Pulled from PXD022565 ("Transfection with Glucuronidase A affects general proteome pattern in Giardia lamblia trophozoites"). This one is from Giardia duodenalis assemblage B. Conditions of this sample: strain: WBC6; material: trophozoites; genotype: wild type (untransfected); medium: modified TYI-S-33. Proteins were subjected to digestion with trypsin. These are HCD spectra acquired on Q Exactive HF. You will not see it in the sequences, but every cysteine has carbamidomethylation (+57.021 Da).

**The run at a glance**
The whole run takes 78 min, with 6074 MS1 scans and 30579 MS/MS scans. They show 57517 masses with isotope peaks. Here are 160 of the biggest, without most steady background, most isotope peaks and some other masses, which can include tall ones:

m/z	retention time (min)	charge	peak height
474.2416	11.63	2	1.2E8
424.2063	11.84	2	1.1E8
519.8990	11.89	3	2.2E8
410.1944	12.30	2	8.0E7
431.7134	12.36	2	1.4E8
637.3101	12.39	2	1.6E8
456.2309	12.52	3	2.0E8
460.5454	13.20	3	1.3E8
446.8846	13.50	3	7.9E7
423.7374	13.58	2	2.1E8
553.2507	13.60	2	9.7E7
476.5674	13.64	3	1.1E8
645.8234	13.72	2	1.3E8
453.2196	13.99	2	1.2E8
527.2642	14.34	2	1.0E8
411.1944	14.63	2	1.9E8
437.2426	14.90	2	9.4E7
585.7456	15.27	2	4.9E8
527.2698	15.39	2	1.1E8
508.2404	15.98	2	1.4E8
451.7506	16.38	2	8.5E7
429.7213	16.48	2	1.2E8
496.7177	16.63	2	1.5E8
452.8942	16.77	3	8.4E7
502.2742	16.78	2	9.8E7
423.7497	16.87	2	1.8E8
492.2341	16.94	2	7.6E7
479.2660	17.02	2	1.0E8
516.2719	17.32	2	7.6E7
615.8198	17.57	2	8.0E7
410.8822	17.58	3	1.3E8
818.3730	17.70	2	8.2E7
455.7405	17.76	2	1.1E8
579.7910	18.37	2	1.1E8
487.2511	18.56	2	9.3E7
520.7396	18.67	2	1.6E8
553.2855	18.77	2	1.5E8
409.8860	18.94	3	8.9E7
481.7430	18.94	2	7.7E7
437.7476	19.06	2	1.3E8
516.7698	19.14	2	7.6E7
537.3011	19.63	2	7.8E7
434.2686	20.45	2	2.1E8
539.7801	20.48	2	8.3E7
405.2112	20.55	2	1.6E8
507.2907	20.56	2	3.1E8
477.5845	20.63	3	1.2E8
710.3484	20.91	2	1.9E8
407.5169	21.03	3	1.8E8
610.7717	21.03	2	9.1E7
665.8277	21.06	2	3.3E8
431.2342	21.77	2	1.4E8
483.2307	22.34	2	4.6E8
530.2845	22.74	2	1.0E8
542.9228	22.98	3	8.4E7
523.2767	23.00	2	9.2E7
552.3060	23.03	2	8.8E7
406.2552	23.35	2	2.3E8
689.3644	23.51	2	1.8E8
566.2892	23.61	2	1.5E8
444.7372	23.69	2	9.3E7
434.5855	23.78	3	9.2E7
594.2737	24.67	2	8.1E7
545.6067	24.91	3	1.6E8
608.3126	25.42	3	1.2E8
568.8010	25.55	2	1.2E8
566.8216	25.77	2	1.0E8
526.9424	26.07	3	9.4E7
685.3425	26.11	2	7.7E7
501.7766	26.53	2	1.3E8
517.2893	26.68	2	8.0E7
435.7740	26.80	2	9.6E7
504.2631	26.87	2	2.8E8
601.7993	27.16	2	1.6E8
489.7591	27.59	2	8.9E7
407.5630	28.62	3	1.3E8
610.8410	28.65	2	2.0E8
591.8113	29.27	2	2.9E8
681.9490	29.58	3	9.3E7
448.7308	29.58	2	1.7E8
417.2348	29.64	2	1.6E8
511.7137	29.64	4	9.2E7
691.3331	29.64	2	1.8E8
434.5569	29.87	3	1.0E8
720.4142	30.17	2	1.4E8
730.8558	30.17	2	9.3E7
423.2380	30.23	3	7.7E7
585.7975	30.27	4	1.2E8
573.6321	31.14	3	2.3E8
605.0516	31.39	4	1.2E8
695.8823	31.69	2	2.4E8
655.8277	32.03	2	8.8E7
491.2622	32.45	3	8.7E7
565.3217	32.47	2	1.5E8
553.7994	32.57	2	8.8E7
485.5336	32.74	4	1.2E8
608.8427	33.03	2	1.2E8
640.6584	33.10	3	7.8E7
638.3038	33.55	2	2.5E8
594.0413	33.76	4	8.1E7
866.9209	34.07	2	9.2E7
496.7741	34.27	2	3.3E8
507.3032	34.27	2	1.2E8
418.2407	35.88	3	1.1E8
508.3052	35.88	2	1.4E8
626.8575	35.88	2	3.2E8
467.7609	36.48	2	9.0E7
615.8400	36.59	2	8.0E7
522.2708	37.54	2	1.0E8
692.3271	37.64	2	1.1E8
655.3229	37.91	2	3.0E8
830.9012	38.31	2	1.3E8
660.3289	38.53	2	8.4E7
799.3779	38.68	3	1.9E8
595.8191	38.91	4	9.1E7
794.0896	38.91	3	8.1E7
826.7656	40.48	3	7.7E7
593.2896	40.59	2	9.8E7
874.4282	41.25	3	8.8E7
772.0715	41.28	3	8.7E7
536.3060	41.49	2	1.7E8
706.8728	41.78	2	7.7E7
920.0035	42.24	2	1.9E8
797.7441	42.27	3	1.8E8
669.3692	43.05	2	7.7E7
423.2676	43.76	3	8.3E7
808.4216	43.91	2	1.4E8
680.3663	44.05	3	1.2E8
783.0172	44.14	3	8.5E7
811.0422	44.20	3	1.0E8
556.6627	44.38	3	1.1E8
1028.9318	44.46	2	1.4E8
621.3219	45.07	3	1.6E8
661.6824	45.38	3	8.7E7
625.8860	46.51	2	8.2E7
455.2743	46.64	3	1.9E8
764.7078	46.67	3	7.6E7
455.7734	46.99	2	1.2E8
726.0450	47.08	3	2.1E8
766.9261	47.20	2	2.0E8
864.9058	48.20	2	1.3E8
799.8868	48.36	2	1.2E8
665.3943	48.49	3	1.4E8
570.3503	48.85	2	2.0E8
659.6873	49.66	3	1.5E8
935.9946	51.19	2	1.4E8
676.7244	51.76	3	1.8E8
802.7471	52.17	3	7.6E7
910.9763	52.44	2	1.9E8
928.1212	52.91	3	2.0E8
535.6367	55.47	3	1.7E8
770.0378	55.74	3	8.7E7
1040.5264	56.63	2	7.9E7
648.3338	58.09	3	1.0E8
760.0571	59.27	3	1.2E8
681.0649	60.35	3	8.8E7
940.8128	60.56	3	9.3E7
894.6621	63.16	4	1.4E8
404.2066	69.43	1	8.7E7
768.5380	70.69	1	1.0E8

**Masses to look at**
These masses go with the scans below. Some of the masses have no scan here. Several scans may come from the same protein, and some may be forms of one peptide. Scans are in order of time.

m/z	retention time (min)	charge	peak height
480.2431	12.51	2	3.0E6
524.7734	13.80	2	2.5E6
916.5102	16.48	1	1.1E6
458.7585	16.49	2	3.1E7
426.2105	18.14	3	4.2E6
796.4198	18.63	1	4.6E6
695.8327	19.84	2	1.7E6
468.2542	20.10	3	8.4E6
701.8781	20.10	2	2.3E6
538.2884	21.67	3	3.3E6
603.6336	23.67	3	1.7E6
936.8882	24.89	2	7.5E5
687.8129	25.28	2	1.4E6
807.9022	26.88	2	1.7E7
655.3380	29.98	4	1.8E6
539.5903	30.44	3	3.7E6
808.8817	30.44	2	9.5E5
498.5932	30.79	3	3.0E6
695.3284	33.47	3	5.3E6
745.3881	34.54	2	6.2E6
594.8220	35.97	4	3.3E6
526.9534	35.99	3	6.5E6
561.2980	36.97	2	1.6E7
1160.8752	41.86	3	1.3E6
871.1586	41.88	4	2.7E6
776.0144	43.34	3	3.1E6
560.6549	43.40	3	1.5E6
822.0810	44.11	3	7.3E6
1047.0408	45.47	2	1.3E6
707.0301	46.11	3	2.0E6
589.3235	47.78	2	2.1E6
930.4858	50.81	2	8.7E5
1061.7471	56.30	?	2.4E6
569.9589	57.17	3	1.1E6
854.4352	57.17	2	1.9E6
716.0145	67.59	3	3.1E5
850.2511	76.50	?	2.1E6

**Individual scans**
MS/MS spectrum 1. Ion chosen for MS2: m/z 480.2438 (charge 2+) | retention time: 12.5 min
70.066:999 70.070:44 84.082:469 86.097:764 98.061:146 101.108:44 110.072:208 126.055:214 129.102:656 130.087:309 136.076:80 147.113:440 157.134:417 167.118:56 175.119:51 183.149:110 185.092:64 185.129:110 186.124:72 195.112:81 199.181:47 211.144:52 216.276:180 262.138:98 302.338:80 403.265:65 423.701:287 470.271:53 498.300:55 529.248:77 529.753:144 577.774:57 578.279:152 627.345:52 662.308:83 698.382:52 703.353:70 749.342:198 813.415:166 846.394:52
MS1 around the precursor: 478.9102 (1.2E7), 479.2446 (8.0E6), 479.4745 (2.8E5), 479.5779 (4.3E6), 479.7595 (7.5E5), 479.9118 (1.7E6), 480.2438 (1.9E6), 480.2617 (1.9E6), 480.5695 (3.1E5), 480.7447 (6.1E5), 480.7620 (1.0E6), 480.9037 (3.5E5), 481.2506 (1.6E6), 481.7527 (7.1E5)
Suggested sequence: LPSSDQAGGK (0.90)
Peak assignments:
P immonium: 70.066
K-NH3 immonium: 84.082
L/I immonium: 86.097
K immonium: 101.108
y1-H2O: 129.102
y1-NH3: 130.087
y1: 147.113
a2: 183.149
int(PS): 185.092
y2-H2O: 186.124
b2: 211.144
y9²⁺: 423.701
y7: 662.308
y8: 749.342
y9: 846.394
Probable second peptide in the scan: LIRDEADK/2 at m/z 480.26, with y2 262.138, b4 498.300, b5 627.345, b6 698.382, b7 813.415

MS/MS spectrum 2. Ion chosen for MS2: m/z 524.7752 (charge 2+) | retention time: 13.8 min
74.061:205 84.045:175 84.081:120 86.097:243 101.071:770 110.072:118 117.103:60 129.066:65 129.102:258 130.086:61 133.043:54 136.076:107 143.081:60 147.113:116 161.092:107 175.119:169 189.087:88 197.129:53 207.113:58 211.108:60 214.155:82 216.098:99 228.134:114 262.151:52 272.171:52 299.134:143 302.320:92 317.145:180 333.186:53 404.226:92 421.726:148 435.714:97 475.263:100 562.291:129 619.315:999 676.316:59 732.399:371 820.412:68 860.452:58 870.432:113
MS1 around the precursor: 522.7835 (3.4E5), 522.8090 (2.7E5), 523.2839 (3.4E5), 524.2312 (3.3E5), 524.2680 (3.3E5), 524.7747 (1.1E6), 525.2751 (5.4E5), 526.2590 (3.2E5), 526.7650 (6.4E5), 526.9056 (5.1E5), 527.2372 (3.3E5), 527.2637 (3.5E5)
Suggested sequence: TSQIGSAAASR (0.99)
Peak assignments:
a1: 74.061
Q-NH3 immonium: 84.045
L/I immonium: 86.097
Q immonium: 101.071
int(AA): 143.081
a2: 161.092
y1: 175.119
b2: 189.087
int(SQ): 216.098
y2: 262.151
b3-H2O: 299.134
b3: 317.145
y3: 333.186
y4: 404.226
y9-H2O²⁺: 421.726
y5: 475.263
y6: 562.291
y7: 619.315
y8: 732.399
y9: 860.452

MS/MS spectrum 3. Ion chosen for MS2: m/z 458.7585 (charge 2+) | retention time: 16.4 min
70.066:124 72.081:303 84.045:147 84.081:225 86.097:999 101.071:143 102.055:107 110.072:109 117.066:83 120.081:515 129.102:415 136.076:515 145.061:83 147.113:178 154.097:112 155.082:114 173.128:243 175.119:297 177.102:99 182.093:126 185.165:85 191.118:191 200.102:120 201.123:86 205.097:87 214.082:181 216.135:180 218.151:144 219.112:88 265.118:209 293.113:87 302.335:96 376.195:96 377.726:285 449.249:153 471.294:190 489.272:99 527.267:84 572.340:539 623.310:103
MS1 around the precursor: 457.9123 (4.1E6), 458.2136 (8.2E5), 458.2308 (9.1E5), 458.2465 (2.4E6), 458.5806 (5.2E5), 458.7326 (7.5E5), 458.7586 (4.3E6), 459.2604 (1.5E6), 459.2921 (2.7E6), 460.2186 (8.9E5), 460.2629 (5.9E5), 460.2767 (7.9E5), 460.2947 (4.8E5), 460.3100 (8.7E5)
Suggested sequence: GSSITGPVAK (0.99)
Peak assignments:
P immonium: 70.066
V immonium: 72.081
K-NH3 immonium: 84.081
L/I immonium: 86.097
a2: 117.066
y1-H2O: 129.102
b2: 145.061
y1: 147.113
y2-NH3: 201.123
b3-H2O: 214.082
y2: 218.151
y8-H2O²⁺: 377.726
y5: 471.294
y6: 572.340

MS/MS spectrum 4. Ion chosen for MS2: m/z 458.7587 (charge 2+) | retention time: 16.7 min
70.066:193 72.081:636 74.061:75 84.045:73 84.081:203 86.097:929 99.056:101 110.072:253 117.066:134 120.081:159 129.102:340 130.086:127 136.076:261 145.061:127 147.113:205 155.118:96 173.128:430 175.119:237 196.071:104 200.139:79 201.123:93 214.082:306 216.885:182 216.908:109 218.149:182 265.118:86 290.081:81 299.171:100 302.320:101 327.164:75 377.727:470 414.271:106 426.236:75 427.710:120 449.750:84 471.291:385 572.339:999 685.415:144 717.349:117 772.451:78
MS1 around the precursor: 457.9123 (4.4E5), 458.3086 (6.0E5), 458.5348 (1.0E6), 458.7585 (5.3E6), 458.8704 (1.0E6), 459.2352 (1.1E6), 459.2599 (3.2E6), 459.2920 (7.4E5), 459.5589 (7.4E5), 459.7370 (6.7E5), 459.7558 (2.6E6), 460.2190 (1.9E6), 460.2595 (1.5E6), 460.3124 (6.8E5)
The same precursor as scan 3 and at about the same time. The peaks in common include that scan's b2, y1, y2, y5 and y6.
Suggested sequence: GSSITGPVAK (0.99)
Peak assignments:
P immonium: 70.066
V immonium: 72.081
T immonium: 74.061
K-NH3 immonium: 84.081
L/I immonium: 86.097
a2: 117.066
y1-H2O: 129.102
y1-NH3: 130.086
b2: 145.061
y1: 147.113
y2-H2O: 200.139
y2-NH3: 201.123
b3-H2O: 214.082
y2: 218.149
b4-H2O: 327.164
y8-H2O²⁺: 377.727
y4: 414.271
prec-H2O²⁺: 449.750
y5: 471.291
y6: 572.339
y8: 772.451

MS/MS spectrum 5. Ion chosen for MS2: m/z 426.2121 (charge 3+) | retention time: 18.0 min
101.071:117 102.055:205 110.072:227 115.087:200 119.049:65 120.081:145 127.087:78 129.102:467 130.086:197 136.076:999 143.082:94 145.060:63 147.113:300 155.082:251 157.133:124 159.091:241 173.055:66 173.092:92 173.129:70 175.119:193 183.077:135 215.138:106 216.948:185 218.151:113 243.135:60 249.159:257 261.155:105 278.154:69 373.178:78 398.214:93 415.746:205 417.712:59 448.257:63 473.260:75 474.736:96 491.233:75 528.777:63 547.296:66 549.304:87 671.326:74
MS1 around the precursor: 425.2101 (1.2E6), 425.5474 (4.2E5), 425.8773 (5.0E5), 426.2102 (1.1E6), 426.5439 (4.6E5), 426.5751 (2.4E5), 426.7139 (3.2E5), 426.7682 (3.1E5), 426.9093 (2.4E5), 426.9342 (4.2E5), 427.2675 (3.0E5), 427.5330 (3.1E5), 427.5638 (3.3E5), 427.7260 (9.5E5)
Suggested sequence: AAWDGDTEGVKK (0.80) or YLEAQCLHNK selected as M+1 (0.10)
Peak assignments for the leading candidate:
E immonium: 102.055
a2: 115.087
y1-H2O: 129.102
y1-NH3: 130.086
b2: 143.082
y1: 147.113
W immonium: 159.091
y9²⁺: 474.736

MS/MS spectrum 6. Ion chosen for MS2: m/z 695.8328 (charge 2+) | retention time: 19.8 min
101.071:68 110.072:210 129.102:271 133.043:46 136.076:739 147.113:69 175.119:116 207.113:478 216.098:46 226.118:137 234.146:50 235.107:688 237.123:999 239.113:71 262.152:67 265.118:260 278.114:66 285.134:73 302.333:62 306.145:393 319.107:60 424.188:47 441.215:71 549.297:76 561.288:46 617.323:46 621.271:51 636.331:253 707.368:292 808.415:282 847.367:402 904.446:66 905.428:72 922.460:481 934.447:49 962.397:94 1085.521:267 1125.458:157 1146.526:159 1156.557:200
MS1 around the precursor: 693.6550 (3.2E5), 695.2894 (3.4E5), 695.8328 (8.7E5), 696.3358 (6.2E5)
Suggested sequence: YAAYNTASTSVSR (0.99)
Peak assignments:
Y immonium: 136.076
y1: 175.119
a2: 207.113
int(NT): 216.098
b2: 235.107
y2: 262.152
int(YN): 278.114
b3: 306.145
y5: 549.297
y6: 636.331
y7: 707.368
y8: 808.415
y9-H2O: 904.446
y9-NH3: 905.428
y9: 922.460
y10: 1085.521
y11: 1156.557

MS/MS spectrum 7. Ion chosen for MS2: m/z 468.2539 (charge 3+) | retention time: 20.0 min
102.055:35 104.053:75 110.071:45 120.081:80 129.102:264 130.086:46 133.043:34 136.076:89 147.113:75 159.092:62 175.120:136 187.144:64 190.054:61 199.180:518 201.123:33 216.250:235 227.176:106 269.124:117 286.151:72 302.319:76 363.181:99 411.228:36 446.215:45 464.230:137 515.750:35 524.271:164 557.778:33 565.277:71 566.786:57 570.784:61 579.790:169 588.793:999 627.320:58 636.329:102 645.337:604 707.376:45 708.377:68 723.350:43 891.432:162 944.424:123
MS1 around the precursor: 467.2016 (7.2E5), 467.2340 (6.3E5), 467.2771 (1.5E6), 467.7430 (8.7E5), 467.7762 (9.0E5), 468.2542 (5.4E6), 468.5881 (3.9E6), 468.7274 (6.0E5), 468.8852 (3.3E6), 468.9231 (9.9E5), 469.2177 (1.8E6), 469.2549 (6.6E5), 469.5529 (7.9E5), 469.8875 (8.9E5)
Suggested sequence: LIERPAGTTTMGR (0.99)
Peak assignments:
E immonium: 102.055
M immonium: 104.053
y1: 175.120
a2: 199.180
b2: 227.176
int(ER): 286.151
y3: 363.181
b8-NH3²⁺: 411.228
y9²⁺: 446.215
y4: 464.230
y10²⁺: 524.271
y5: 565.277
y11-H2O²⁺: 579.790
y11²⁺: 588.793
y12-H2O²⁺: 636.329
y12²⁺: 645.337
y7: 723.350
y9: 891.432

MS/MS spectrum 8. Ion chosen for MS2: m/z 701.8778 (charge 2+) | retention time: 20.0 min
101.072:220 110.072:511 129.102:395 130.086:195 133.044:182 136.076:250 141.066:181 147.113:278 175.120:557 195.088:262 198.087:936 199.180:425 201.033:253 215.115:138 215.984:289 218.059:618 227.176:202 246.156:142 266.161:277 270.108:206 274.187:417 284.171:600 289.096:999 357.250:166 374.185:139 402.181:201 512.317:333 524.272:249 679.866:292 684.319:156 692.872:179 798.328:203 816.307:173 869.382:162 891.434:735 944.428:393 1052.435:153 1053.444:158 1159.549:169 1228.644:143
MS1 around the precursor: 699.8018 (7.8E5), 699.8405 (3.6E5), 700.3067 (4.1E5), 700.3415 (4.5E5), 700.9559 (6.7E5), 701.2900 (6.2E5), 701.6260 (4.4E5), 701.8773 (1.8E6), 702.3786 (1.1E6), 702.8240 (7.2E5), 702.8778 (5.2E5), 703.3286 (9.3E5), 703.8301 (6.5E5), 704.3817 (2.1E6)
Same neutral mass as scan 7, in a different charge state and at about the same time. The peaks in common include that scan's b2, y1, y9 and y10²⁺.
Suggested sequence: LIERPAGTTTMGR (0.90)
Peak assignments:
y1: 175.120
a2: 199.180
y2-NH3: 215.115
b2: 227.176
b4: 512.317
y10²⁺: 524.272
prec-H2O²⁺: 692.872
y9: 891.434
y11-NH3: 1159.549
b12: 1228.644

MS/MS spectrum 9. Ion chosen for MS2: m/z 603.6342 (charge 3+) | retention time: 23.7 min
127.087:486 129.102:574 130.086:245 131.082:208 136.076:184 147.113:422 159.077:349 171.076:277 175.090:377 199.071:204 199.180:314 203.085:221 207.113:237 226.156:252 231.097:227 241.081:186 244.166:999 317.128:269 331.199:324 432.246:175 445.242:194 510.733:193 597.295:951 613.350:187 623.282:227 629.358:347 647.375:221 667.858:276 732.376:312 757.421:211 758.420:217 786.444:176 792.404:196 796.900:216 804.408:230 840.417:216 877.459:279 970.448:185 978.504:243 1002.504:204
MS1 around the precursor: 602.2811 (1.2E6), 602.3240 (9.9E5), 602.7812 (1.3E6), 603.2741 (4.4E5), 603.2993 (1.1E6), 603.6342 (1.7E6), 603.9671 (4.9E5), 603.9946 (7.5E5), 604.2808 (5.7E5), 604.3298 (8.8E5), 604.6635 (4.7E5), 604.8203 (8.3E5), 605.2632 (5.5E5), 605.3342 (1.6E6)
Suggested sequence: QSEEEYRVNQITSPK selected as M+1 (0.99)
Peak assignments:
y1-H2O: 129.102
y1-NH3: 130.086
Y immonium: 136.076
y1: 147.113
b2-NH3: 199.071
y2-H2O: 226.156
y2: 244.166
y3: 331.199
y4: 432.246
prec-H2O³⁺: 597.295
b10-H2O²⁺: 623.282
y11²⁺: 667.858
y12²⁺: 732.376
y13²⁺: 796.900
y14²⁺: 840.417

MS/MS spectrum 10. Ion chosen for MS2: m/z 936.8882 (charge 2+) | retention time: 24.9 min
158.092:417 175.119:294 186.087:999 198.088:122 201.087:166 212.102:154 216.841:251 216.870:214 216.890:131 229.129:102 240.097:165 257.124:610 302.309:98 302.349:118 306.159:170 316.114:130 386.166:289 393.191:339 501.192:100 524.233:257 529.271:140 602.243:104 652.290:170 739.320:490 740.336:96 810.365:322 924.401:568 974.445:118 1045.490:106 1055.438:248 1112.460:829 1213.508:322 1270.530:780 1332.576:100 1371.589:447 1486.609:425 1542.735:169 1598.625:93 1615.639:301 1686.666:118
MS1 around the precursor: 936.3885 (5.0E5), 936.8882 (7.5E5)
Suggested sequence: NAAEDTGTGMNASQMSMR selected as M+1 (0.99)
Peak assignments:
a2: 158.092
y1: 175.119
b2: 186.087
int(AE): 201.087
a3: 229.129
b3-NH3: 240.097
b3: 257.124
y2: 306.159
int(AED): 316.114
b4: 386.166
y3: 393.191
b5: 501.192
y4: 524.233
b6: 602.243
y5: 652.290
y6: 739.320
y7: 810.365
y8: 924.401
y9: 1055.438
y10: 1112.460
y11: 1213.508
y12: 1270.530
y13: 1371.589
y14: 1486.609
y15-NH3: 1598.625
y15: 1615.639
y16: 1686.666

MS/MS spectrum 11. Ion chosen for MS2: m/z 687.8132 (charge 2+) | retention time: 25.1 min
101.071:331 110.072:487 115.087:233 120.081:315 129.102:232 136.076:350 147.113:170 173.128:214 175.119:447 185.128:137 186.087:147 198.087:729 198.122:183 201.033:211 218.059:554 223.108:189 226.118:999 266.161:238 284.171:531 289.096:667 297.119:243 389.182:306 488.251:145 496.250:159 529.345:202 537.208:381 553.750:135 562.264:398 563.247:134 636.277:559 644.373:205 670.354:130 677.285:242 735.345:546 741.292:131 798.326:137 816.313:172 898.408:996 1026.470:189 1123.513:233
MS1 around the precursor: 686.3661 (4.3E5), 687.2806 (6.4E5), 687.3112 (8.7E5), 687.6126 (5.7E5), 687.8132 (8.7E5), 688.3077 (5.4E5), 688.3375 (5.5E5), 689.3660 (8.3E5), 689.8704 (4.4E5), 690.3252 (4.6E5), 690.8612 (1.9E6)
Suggested sequence: YSPQYVVSCDR selected as M+1 (0.99)
Peak assignments:
Q immonium: 101.071
Y immonium: 136.076
y1: 175.119
a2: 223.108
int(PQY): 389.182
int(PQYV): 488.251
y4: 537.208
y9-NH3²⁺: 553.750
y9²⁺: 562.264
y5: 636.277
y6: 735.345
y7: 898.408
y8: 1026.470
y9: 1123.513

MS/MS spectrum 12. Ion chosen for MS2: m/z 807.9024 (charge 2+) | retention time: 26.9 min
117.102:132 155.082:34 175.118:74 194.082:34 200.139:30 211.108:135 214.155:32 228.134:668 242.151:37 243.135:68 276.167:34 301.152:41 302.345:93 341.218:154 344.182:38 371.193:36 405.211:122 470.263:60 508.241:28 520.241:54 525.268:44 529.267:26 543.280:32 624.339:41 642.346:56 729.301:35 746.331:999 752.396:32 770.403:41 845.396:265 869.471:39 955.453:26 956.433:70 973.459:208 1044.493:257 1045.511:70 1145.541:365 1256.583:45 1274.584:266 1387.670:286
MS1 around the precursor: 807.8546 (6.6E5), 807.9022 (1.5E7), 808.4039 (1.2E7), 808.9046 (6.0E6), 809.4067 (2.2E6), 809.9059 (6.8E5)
Suggested sequence: VQLETAQVPEDTER (0.99)
Peak assignments:
y1: 175.118
a2: 200.139
b2-NH3: 211.108
int(QL-CO): 214.155
b2: 228.134
int(QL): 242.151
int(LE): 243.135
int(TAQ): 301.152
b3: 341.218
int(LET): 344.182
int(QLE): 371.193
y3: 405.211
b4: 470.263
y4: 520.241
b6-H2O: 624.339
b6: 642.346
y6-NH3: 729.301
y6: 746.331
b7-H2O: 752.396
b7: 770.403
y7: 845.396
b8: 869.471
y8-H2O: 955.453
y8-NH3: 956.433
y8: 973.459
y9: 1044.493
y10: 1145.541
y11-H2O: 1256.583
y11: 1274.584
y12: 1387.670

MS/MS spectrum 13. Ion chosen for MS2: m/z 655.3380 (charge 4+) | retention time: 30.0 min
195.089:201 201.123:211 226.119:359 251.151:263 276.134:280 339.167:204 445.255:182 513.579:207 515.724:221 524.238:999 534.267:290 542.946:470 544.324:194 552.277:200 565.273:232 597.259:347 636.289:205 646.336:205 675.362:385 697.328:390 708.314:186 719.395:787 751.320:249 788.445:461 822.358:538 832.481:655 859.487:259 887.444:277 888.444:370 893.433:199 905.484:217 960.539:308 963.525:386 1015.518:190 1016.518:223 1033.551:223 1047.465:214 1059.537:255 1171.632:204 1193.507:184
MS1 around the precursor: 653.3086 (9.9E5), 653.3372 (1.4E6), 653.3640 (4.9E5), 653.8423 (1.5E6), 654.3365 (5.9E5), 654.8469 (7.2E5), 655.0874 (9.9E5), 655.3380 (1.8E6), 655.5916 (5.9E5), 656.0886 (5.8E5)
Suggested sequence: YREVCHGNLKPSNVMISETGVVK selected as M+1 (0.60) or something else (0.40)
Peak assignments:
b14³⁺: 552.277
b5: 708.314
y7: 719.395
y8: 832.481
b15²⁺: 893.433
y9: 963.525

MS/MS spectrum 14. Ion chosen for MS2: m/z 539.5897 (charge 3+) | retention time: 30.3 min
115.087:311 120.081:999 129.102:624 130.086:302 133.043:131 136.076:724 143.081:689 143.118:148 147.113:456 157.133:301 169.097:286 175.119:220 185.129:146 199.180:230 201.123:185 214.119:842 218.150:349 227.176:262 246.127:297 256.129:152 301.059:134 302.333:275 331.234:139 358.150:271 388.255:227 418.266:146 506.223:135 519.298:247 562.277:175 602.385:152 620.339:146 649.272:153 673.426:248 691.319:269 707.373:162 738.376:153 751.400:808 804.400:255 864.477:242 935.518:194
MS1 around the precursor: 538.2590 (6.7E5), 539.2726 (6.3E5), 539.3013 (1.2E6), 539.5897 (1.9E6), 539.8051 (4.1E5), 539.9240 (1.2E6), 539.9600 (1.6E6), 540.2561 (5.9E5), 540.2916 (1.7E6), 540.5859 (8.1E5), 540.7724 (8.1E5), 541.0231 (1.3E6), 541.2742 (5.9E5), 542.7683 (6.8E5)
Suggested sequence: YGHYQFNSTMGIAK (0.99)
Peak assignments:
F immonium: 120.081
y1-H2O: 129.102
y1-NH3: 130.086
Y immonium: 136.076
y1: 147.113
y2-NH3: 201.123
y2: 218.150
y3: 331.234
b3: 358.150
y4: 388.255
y5: 519.298
y6: 620.339
b5: 649.272
y7: 707.373
y8-NH3: 804.400

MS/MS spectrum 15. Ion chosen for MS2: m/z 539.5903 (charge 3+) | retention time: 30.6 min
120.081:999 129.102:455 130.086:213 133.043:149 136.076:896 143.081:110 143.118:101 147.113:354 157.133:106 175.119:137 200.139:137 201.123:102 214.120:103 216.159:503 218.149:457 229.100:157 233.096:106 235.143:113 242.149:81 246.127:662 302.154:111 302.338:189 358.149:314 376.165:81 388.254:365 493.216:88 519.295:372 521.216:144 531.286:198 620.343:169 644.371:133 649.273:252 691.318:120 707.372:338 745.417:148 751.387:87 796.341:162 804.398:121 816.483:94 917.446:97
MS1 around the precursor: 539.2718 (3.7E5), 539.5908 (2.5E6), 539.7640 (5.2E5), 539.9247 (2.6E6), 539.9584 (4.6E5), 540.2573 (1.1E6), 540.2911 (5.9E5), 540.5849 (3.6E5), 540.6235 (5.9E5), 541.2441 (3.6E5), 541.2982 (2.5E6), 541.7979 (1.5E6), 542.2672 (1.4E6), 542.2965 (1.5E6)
The same precursor as scan 14 and at about the same time. Recurring here: scan 14's b3, b5, y1, y2, y4, y5, y6 and y7.
Suggested sequence: YGHYQFNSTMGIAK (0.99)
Peak assignments:
F immonium: 120.081
y1-H2O: 129.102
y1-NH3: 130.086
Y immonium: 136.076
y1: 147.113
y2-H2O: 200.139
y2-NH3: 201.123
y2: 218.149
int(TM): 233.096
int(GIA): 242.149
int(MGI): 302.154
b3: 358.149
y4: 388.254
a4: 493.216
y5: 519.295
b4: 521.216
y6: 620.343
b5: 649.273
y7: 707.372
b6: 796.341
y8-NH3: 804.398

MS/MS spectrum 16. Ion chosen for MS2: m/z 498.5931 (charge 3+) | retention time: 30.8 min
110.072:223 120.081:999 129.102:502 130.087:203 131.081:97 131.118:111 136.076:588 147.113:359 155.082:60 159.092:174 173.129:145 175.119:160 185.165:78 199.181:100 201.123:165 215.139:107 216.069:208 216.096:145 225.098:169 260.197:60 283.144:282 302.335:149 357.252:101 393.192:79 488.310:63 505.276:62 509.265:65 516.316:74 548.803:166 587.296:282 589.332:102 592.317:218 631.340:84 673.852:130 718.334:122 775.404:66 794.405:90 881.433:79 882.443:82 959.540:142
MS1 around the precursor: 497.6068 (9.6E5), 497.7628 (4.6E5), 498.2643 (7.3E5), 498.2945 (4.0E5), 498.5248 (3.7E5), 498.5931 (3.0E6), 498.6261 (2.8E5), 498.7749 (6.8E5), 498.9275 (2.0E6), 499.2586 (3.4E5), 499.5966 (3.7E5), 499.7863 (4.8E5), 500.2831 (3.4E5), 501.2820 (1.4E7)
Suggested sequence: FYSHDEVKDLLK (0.99)
Peak assignments:
H immonium: 110.072
F immonium: 120.081
y1-H2O: 129.102
y1-NH3: 130.087
Y immonium: 136.076
y1: 147.113
int(SH): 225.098
y2: 260.197
a2: 283.144
y4: 488.310
y9²⁺: 548.803
y10²⁺: 592.317
y11²⁺: 673.852
y8: 959.540

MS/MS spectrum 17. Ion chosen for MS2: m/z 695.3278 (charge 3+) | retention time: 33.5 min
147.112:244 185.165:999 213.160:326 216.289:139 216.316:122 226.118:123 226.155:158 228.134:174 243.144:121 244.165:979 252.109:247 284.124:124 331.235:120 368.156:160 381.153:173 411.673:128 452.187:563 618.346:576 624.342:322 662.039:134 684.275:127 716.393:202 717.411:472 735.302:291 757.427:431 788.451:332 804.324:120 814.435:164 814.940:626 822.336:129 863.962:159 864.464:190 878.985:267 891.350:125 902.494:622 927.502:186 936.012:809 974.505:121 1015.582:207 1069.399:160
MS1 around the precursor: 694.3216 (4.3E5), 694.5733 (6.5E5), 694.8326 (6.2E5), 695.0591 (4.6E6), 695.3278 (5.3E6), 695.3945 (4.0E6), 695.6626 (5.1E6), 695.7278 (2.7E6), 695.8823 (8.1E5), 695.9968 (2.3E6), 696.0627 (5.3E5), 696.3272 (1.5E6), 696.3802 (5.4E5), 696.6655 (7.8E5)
Suggested sequence: NHEAPGESSCLNAVSAELAK (0.99)
Peak assignments:
y1: 147.112
int(APG): 226.118
int(LN): 228.134
b2: 252.109
int(PGE): 284.124
y3: 331.235
b7²⁺: 368.156
b3: 381.153
b8²⁺: 411.673
b4: 452.187
y6: 618.346
y7: 717.411
b7: 735.302
y8: 788.451
b8-H2O: 804.324
b8: 822.336
b9-H2O: 891.350
y9: 902.494
y10: 1015.582
b10: 1069.399

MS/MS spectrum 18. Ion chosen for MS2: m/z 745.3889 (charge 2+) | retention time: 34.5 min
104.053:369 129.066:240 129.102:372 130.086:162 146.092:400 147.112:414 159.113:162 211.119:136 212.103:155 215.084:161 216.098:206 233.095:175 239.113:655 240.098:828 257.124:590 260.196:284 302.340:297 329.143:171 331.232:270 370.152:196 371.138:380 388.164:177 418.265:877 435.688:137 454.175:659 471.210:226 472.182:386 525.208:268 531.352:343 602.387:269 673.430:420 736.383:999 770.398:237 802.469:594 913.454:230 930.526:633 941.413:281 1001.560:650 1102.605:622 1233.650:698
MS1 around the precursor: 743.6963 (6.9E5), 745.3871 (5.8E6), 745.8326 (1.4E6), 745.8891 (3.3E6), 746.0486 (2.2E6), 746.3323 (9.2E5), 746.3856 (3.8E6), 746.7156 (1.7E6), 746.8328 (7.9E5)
Suggested sequence: QQMTAQEAAISALK (0.99)
Peak assignments:
M immonium: 104.053
y1-H2O: 129.102
y1-NH3: 130.086
y1: 147.112
int(MT-H2O): 215.084
int(MT): 233.095
b2-H2O: 239.113
b2-NH3: 240.098
b2: 257.124
y2: 260.196
int(AQE): 329.143
y3: 331.232
b3-H2O: 370.152
b3-NH3: 371.138
b3: 388.164
y4: 418.265
b4-NH3: 472.182
y5: 531.352
y6: 602.387
y7: 673.430
prec-H2O²⁺: 736.383
y8: 802.469
y9: 930.526
b9-H2O: 941.413
y10: 1001.560
y11: 1102.605
y12: 1233.650

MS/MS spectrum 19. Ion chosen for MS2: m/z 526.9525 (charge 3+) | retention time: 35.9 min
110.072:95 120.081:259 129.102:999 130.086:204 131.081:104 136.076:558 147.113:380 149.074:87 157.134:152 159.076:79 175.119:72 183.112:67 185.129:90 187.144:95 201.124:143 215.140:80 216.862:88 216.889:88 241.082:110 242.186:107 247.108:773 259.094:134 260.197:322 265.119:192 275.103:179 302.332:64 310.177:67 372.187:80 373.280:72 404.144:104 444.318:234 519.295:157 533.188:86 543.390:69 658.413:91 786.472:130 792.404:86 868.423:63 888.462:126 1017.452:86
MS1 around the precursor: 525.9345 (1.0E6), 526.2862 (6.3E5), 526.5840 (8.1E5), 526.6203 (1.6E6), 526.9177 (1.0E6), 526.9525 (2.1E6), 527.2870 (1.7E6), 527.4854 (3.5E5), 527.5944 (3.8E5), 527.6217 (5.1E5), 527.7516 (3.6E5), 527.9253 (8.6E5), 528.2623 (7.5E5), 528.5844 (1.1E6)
Suggested sequence: EYEELKQDVAILK selected as M+1 (0.90)
Peak assignments:
y1-H2O: 129.102
y1-NH3: 130.086
Y immonium: 136.076
y1: 147.113
int(AI-CO): 157.134
int(AI): 185.129
y3²⁺: 187.144
int(EE-H2O): 241.082
y2-H2O: 242.186
int(EE): 259.094
y2: 260.197
a2: 265.119
b2-H2O: 275.103
int(KQD): 372.187
y3: 373.280
b3-H2O: 404.144
y4: 444.318
b4-H2O: 533.188
y5: 543.390
y6: 658.413
y7: 786.472
b8-H2O: 1017.452

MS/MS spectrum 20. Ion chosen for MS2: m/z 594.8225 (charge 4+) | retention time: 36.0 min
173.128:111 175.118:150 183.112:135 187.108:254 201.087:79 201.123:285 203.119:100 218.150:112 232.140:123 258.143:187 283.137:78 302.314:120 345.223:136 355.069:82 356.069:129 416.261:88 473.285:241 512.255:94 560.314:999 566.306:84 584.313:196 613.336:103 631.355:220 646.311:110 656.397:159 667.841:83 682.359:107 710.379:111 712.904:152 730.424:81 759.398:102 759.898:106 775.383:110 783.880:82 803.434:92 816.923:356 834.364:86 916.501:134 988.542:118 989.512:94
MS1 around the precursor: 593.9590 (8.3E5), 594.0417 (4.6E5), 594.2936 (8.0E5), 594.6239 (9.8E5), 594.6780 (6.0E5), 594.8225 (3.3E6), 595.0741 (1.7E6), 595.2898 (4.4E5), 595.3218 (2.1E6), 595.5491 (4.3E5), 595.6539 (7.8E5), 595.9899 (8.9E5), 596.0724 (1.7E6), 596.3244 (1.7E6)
Suggested sequence: AAAEGPDRKPNVQIANLASGALGR (0.90)
Peak assignments:
y1: 175.118
int(AE): 201.087
y2: 232.140
y3: 345.223
y4: 416.261
y5: 473.285
y6: 560.314
y7-H2O: 613.336
y7: 631.355
b13²⁺: 667.841
b15²⁺: 759.898
b16²⁺: 816.923

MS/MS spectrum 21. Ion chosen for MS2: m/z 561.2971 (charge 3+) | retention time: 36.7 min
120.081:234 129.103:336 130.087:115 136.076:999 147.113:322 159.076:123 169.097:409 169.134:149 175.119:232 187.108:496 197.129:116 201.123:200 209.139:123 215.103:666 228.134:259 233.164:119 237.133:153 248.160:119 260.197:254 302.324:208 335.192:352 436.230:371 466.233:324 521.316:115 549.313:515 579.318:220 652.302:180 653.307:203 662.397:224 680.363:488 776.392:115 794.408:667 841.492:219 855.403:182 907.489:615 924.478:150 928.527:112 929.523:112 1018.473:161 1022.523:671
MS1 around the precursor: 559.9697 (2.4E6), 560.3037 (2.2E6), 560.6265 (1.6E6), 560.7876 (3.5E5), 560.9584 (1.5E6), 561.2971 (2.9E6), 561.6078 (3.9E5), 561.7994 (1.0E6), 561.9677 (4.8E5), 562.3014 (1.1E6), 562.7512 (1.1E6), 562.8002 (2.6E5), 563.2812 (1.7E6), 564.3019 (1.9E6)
Suggested sequence: no peptide assigned
Seems to contain ions of: VDLNTLMSTK/2 at m/z 561.30, with y1 147.113, b2 215.103, y2 248.160, y3 335.192, y4 466.233, y5 579.318, y6 680.363, y7 794.408, y8 907.489, y9 1022.523

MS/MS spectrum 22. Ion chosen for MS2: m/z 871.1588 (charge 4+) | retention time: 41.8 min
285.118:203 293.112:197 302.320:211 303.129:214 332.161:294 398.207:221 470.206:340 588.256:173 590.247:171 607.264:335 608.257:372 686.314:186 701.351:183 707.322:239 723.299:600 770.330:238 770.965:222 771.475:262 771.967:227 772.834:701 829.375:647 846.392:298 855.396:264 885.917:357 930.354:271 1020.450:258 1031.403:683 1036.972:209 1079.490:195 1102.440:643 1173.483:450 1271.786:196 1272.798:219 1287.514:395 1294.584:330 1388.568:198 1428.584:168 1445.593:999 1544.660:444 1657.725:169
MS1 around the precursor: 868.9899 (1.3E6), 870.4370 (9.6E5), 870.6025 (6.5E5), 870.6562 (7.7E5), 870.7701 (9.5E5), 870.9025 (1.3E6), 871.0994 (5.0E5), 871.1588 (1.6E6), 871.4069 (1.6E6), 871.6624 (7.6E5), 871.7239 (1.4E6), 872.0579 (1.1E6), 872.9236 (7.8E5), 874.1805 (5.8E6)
Suggested sequence: VSYEEVKEDSQLSNTLLVGTNAATCYHCYK selected as M+2 (0.99)
Peak assignments:
int(SNT-H2O): 285.118
int(YE): 293.112
int(SNT): 303.129
b3-H2O: 332.161
y3: 470.206
b5-H2O: 590.247
y4: 607.264
b5: 608.257
b6: 707.322
y12²⁺: 723.299
y5: 770.330
y13²⁺: 772.834
y14²⁺: 829.375
b15-H2O²⁺: 846.392
b15²⁺: 855.396
y15²⁺: 885.917
y6: 930.354
y7: 1031.403
y18²⁺: 1036.972
b9: 1079.490
y8: 1102.440
y9: 1173.483
y10: 1287.514
b11: 1294.584
y11: 1388.568
y12-NH3: 1428.584
y12: 1445.593
y13: 1544.660
y14: 1657.725

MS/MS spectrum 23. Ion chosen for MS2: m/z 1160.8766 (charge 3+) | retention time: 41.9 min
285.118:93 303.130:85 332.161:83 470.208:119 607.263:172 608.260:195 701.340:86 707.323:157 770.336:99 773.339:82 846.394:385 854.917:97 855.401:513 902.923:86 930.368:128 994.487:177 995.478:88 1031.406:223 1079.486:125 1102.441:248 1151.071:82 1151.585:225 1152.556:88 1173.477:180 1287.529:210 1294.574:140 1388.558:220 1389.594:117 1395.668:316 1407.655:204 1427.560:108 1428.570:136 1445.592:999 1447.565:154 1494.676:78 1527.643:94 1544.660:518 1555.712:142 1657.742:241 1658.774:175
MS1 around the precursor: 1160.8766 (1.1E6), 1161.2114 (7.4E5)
Suggested sequence: VSYEEVKEDSQLSNTLLVGTNAATCYHCYK selected as M+1 (0.98)
Peak assignments:
int(SNT-H2O): 285.118
int(SNT): 303.130
b3-H2O: 332.161
y3: 470.208
y4: 607.263
b5: 608.260
b6: 707.323
y5: 770.336
b15-H2O²⁺: 846.394
b15²⁺: 855.401
b16-H2O²⁺: 902.923
y6: 930.368
y7: 1031.406
b9: 1079.486
y8: 1102.441
y9: 1173.477
y10: 1287.529
b11: 1294.574
y11: 1388.558
b12: 1407.655
y12-NH3: 1428.570
y12: 1445.592
b13: 1494.676
y13-NH3: 1527.643
y13: 1544.660
y14: 1657.742

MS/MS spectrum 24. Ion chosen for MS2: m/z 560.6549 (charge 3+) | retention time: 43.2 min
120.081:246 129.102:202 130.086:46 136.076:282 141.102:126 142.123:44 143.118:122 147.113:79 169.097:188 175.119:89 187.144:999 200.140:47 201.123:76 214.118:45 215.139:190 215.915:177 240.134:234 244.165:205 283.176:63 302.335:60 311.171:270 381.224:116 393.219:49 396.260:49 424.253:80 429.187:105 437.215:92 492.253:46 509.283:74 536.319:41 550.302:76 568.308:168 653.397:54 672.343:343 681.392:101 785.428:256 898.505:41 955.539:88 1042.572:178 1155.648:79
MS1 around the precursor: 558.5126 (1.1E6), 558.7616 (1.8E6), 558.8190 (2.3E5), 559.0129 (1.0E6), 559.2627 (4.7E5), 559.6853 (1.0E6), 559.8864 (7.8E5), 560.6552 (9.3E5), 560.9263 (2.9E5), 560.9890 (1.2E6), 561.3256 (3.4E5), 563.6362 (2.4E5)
Suggested sequence: TLPAAALSGIIYQHPK (0.99)
Peak assignments:
y1-H2O: 129.102
y1-NH3: 130.086
Y immonium: 136.076
int(PA-CO): 141.102
y1: 147.113
int(PA): 169.097
a2: 187.144
int(LS): 201.123
int(AAA): 214.118
b2: 215.139
int(PAA): 240.134
y2: 244.165
int(PAAA): 311.171
y3: 381.224
y6²⁺: 393.219
int(PAAAL): 424.253
int(YQH): 429.187
y4-NH3: 492.253
y4: 509.283
y5: 672.343
y6: 785.428
y7: 898.505
y8: 955.539
y9: 1042.572
y10: 1155.648

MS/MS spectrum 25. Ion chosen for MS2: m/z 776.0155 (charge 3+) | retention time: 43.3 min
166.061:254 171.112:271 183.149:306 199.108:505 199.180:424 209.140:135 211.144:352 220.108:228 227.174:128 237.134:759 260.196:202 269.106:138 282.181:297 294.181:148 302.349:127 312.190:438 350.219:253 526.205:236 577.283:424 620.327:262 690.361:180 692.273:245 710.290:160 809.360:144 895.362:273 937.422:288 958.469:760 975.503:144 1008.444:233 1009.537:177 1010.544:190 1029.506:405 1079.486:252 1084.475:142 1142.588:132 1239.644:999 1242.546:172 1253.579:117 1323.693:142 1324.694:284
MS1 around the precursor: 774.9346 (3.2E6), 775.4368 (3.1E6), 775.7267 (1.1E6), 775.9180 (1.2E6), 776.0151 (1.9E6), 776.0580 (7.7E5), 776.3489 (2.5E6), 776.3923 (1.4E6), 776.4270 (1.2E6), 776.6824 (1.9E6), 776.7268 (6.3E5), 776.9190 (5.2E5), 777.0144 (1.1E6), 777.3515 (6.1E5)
Suggested sequence: MHAADPSVQFYALNCDDMLK (0.99)
Peak assignments:
y2: 260.196
b2: 269.106
b5: 526.205
b7: 710.290
b8: 809.360
y7: 895.362
b9: 937.422
y8: 1008.444
y9: 1079.486
b10: 1084.475
y10: 1242.546
Probable second peptide in the scan: VHLATATSYKDYGLDIPAMMK/3 at m/z 775.73, with b2 237.134, b3 350.219, y5 577.283, y6 690.361, y9 975.503, y11 1253.579

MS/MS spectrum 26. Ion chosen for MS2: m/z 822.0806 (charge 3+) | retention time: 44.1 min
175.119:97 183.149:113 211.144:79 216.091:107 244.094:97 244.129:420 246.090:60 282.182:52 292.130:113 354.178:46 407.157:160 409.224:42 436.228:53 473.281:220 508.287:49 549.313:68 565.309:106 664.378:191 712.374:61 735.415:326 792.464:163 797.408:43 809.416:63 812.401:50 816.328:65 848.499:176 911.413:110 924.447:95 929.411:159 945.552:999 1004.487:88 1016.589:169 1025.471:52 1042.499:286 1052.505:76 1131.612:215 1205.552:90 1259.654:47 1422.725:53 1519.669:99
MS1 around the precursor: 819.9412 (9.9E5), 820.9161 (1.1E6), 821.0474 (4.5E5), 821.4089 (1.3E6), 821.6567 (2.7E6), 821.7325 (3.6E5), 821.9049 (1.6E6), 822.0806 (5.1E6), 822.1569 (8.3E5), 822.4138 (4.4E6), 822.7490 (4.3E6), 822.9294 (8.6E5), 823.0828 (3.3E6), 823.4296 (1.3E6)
Suggested sequence: MNGSTSHTIIYQDAPLAVNYLR (0.99)
Peak assignments:
y1: 175.119
int(PL-CO): 183.149
int(PL): 211.144
int(QD): 244.094
b2: 246.090
int(APL): 282.182
int(YQ): 292.130
int(YQD): 407.157
y8²⁺: 473.281
y4: 565.309
y5: 664.378
y6: 735.415
b8: 816.328
y7: 848.499
b9-H2O: 911.413
b9: 929.411
y8: 945.552
y9: 1016.589
b10-NH3: 1025.471
b10: 1042.499
y10: 1131.612
b11: 1205.552
y12: 1422.725
b14: 1519.669

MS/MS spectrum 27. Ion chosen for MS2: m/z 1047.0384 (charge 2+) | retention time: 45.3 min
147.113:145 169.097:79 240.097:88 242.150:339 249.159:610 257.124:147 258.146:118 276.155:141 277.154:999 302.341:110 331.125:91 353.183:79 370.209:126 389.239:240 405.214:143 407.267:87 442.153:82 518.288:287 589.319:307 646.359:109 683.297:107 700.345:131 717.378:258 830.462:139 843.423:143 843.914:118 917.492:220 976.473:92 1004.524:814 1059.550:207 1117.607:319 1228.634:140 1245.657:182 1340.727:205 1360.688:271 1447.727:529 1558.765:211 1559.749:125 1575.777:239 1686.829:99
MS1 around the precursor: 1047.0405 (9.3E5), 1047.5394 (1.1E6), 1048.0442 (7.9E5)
Suggested sequence: LYLQQSDQISSLQAELEK (0.99)
Peak assignments:
y1: 147.113
int(LQ): 242.150
a2: 249.159
int(QQ): 257.124
y2-H2O: 258.146
y2: 276.155
b2: 277.154
int(QSD): 331.125
int(LQQ): 370.209
y3: 389.239
int(YLQ): 405.214
y5: 589.319
b5: 646.359
y6-NH3: 700.345
y6: 717.378
y7: 830.462
y15-H2O²⁺: 843.423
y15-NH3²⁺: 843.914
y8: 917.492
b8: 976.473
y9: 1004.524
y10: 1117.607
y11-NH3: 1228.634
y11: 1245.657
y12: 1360.688
y13: 1447.727
b14-NH3: 1558.765
b15-H2O: 1686.829

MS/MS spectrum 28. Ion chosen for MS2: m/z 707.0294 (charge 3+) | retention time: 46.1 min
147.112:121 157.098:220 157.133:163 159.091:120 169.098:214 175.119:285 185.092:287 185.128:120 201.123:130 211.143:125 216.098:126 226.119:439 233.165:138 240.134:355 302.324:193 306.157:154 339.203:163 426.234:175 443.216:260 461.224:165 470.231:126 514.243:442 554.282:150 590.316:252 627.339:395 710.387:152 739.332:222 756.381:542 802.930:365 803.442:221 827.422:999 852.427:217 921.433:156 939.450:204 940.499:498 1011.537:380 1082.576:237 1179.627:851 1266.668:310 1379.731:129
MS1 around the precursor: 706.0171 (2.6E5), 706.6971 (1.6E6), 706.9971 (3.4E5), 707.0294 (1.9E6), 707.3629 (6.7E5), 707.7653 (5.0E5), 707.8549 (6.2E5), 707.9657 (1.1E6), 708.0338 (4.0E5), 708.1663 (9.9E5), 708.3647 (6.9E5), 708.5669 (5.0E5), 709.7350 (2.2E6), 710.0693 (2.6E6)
Suggested sequence: SPSQNPQLSPAALAELAHMR selected as M+1 (0.99)
Peak assignments:
a2: 157.098
int(AL-CO): 157.133
int(PA): 169.098
y1: 175.119
b2: 185.092
int(AL): 185.128
int(LS): 201.123
int(SQ): 216.098
int(PQ): 226.119
int(PAA): 240.134
y2: 306.157
int(PQL): 339.203
int(PQLS): 426.234
y3: 443.216
y11²⁺: 590.316
y5: 627.339
b7: 739.332
y6: 756.381
y15²⁺: 802.930
y7: 827.422
b8: 852.427
b9-H2O: 921.433
b9: 939.450
y8: 940.499
y9: 1011.537
y10: 1082.576
y11: 1179.627
y12: 1266.668
y13: 1379.731

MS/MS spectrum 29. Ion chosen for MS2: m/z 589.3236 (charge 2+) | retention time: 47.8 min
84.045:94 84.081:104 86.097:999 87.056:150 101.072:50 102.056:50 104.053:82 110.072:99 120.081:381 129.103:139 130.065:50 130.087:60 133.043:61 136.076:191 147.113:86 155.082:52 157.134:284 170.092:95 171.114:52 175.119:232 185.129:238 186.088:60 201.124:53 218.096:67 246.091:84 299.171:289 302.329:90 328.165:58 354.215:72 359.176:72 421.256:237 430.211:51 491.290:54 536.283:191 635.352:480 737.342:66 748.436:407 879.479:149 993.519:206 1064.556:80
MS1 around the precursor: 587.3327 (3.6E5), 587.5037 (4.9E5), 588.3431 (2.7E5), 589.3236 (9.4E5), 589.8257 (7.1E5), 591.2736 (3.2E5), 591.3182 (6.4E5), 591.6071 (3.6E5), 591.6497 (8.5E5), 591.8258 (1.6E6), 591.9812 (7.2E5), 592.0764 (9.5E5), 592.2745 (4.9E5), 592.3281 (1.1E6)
Suggested sequence: LANMLVDFVR (0.99)
Peak assignments:
L/I immonium: 86.097
N immonium: 87.056
M immonium: 104.053
F immonium: 120.081
a2: 157.134
y1: 175.119
b2: 185.129
int(AN): 186.088
int(NM-CO): 218.096
int(NM): 246.091
b3: 299.171
int(NML): 359.176
y3: 421.256
b4: 430.211
y4: 536.283
y5: 635.352
y6: 748.436
y7: 879.479
y8: 993.519
y9: 1064.556

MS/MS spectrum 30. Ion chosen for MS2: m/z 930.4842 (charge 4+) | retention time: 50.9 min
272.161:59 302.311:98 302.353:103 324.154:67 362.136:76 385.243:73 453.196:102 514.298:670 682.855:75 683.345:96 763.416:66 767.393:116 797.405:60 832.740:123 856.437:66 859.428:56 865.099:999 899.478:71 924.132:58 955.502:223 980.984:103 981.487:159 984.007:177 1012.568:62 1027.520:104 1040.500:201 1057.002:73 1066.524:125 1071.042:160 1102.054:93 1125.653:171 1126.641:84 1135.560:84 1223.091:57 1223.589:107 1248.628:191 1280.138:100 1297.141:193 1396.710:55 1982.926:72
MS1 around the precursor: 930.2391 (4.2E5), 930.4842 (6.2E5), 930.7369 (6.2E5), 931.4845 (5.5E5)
Suggested sequence: IISALASIENLPPEESSGPTADTSLAISRPADPLER selected as M+1 (0.90)
Peak assignments:
int(ISA): 272.161
int(PPE): 324.154
b4: 385.243
int(PPEE): 453.196
y4: 514.298
y6-NH3: 683.345
y14²⁺: 763.416
y7: 797.405
y24³⁺: 832.740
y16²⁺: 856.437
y25³⁺: 865.099
y18²⁺: 955.502
y19²⁺: 984.007
b10: 1012.568
y20²⁺: 1027.520
y21²⁺: 1071.042
b11: 1125.653
y22²⁺: 1135.560
y24²⁺: 1248.628
y25²⁺: 1297.141

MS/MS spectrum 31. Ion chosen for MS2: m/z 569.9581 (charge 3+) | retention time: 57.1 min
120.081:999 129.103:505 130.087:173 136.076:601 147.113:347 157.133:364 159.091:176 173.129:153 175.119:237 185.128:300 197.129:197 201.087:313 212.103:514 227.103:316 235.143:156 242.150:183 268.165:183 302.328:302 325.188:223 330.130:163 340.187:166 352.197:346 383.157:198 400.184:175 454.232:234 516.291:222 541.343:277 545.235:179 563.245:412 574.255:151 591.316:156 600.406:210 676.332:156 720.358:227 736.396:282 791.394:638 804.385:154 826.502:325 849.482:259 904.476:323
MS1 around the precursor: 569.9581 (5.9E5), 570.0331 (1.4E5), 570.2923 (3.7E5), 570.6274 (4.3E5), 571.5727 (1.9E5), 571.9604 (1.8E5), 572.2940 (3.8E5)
Suggested sequence: QAEAYIQIAEEMLAK (0.99)
Peak assignments:
y1-H2O: 129.103
y1-NH3: 130.087
Y immonium: 136.076
y1: 147.113
int(AEE): 330.130
b4-NH3: 383.157
b4: 400.184
b5-H2O: 545.235
b5: 563.245
y5: 591.316
b6: 676.332
y6: 720.358
y7: 791.394
b7: 804.385
y8: 904.476

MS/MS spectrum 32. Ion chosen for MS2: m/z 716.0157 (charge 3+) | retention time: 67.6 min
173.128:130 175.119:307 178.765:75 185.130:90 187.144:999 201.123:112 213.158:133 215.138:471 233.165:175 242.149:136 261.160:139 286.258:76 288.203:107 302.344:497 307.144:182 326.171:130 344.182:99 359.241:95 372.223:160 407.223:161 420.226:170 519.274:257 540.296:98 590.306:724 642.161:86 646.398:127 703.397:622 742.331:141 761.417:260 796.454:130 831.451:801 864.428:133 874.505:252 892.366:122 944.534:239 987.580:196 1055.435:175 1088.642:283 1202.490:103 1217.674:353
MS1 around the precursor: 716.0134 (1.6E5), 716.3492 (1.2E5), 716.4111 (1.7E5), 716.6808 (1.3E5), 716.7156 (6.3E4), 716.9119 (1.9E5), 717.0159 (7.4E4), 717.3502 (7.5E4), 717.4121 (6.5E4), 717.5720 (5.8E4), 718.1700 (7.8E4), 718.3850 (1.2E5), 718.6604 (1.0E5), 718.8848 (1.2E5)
Suggested sequence: LSDDQAFDYFIQIACALR (0.99)
Peak assignments:
a2: 173.128
y1: 175.119
b2: 201.123
y2: 288.203
y3: 359.241
y4: 519.274
y5: 590.306
y6: 703.397
y7: 831.451
b8: 892.366
y8: 944.534
b9: 1055.435
b10: 1202.490
Probable second peptide in the scan: TLETLIDLLLCK/2 at m/z 716.41, with b2 215.138, y2 307.144, b3 344.182, y3 420.226, y5 646.398, y7 874.505, y9 1088.642, y10 1217.674

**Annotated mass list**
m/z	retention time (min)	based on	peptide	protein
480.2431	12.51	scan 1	LPSSDQAGGK	-
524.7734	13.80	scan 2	TSQIGSAAASR	-
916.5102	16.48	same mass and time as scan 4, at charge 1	GSSITGPVAK	-
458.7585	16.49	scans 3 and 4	GSSITGPVAK	-
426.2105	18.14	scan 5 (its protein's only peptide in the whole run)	AAWDGDTEGVKK (uncertain)	non-specific serine/threonine protein kinase (A0A132NYJ3), if the peptide is right (rests on one peptide)
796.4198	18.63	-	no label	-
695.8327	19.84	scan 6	YAAYNTASTSVSR	-
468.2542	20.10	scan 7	LIERPAGTTTMGR	-
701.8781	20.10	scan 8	LIERPAGTTTMGR	-
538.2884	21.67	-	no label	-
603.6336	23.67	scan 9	QSEEEYRVNQITSPK selected as M+1	-
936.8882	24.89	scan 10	NAAEDTGTGMNASQMSMR selected as M+1	-
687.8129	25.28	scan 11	YSPQYVVSCDR selected as M+1	-
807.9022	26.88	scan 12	VQLETAQVPEDTER	-
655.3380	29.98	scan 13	YREVCHGNLKPSNVMISETGVVK selected as M+1 (uncertain)	-
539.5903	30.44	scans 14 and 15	YGHYQFNSTMGIAK	-
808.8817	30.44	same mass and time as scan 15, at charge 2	YGHYQFNSTMGIAK	-
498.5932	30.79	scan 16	FYSHDEVKDLLK	-
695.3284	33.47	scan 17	NHEAPGESSCLNAVSAELAK	-
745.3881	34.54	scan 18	QQMTAQEAAISALK	-
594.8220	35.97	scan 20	AAAEGPDRKPNVQIANLASGALGR	-
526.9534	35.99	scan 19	EYEELKQDVAILK selected as M+1	-
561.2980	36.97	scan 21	no label	-
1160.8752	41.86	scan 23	VSYEEVKEDSQLSNTLLVGTNAATCYHCYK selected as M+1	-
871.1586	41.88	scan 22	VSYEEVKEDSQLSNTLLVGTNAATCYHCYK selected as M+2	-
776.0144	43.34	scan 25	MHAADPSVQFYALNCDDMLK	-
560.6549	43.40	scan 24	TLPAAALSGIIYQHPK	-
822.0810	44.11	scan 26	MNGSTSHTIIYQDAPLAVNYLR	-
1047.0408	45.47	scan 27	LYLQQSDQISSLQAELEK	-
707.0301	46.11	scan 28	SPSQNPQLSPAALAELAHMR selected as M+1	-
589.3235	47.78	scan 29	LANMLVDFVR	-
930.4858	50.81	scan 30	IISALASIENLPPEESSGPTADTSLAISRPADPLER selected as M+1	-
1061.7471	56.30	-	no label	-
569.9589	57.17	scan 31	QAEAYIQIAEEMLAK	-
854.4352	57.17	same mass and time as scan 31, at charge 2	QAEAYIQIAEEMLAK	-
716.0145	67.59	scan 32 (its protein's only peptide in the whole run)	LSDDQAFDYFIQIACALR	Kinase/ CAMK CAMKL/ Serine/threonine protein kinase (A0A132NQU7) (rests on one peptide)
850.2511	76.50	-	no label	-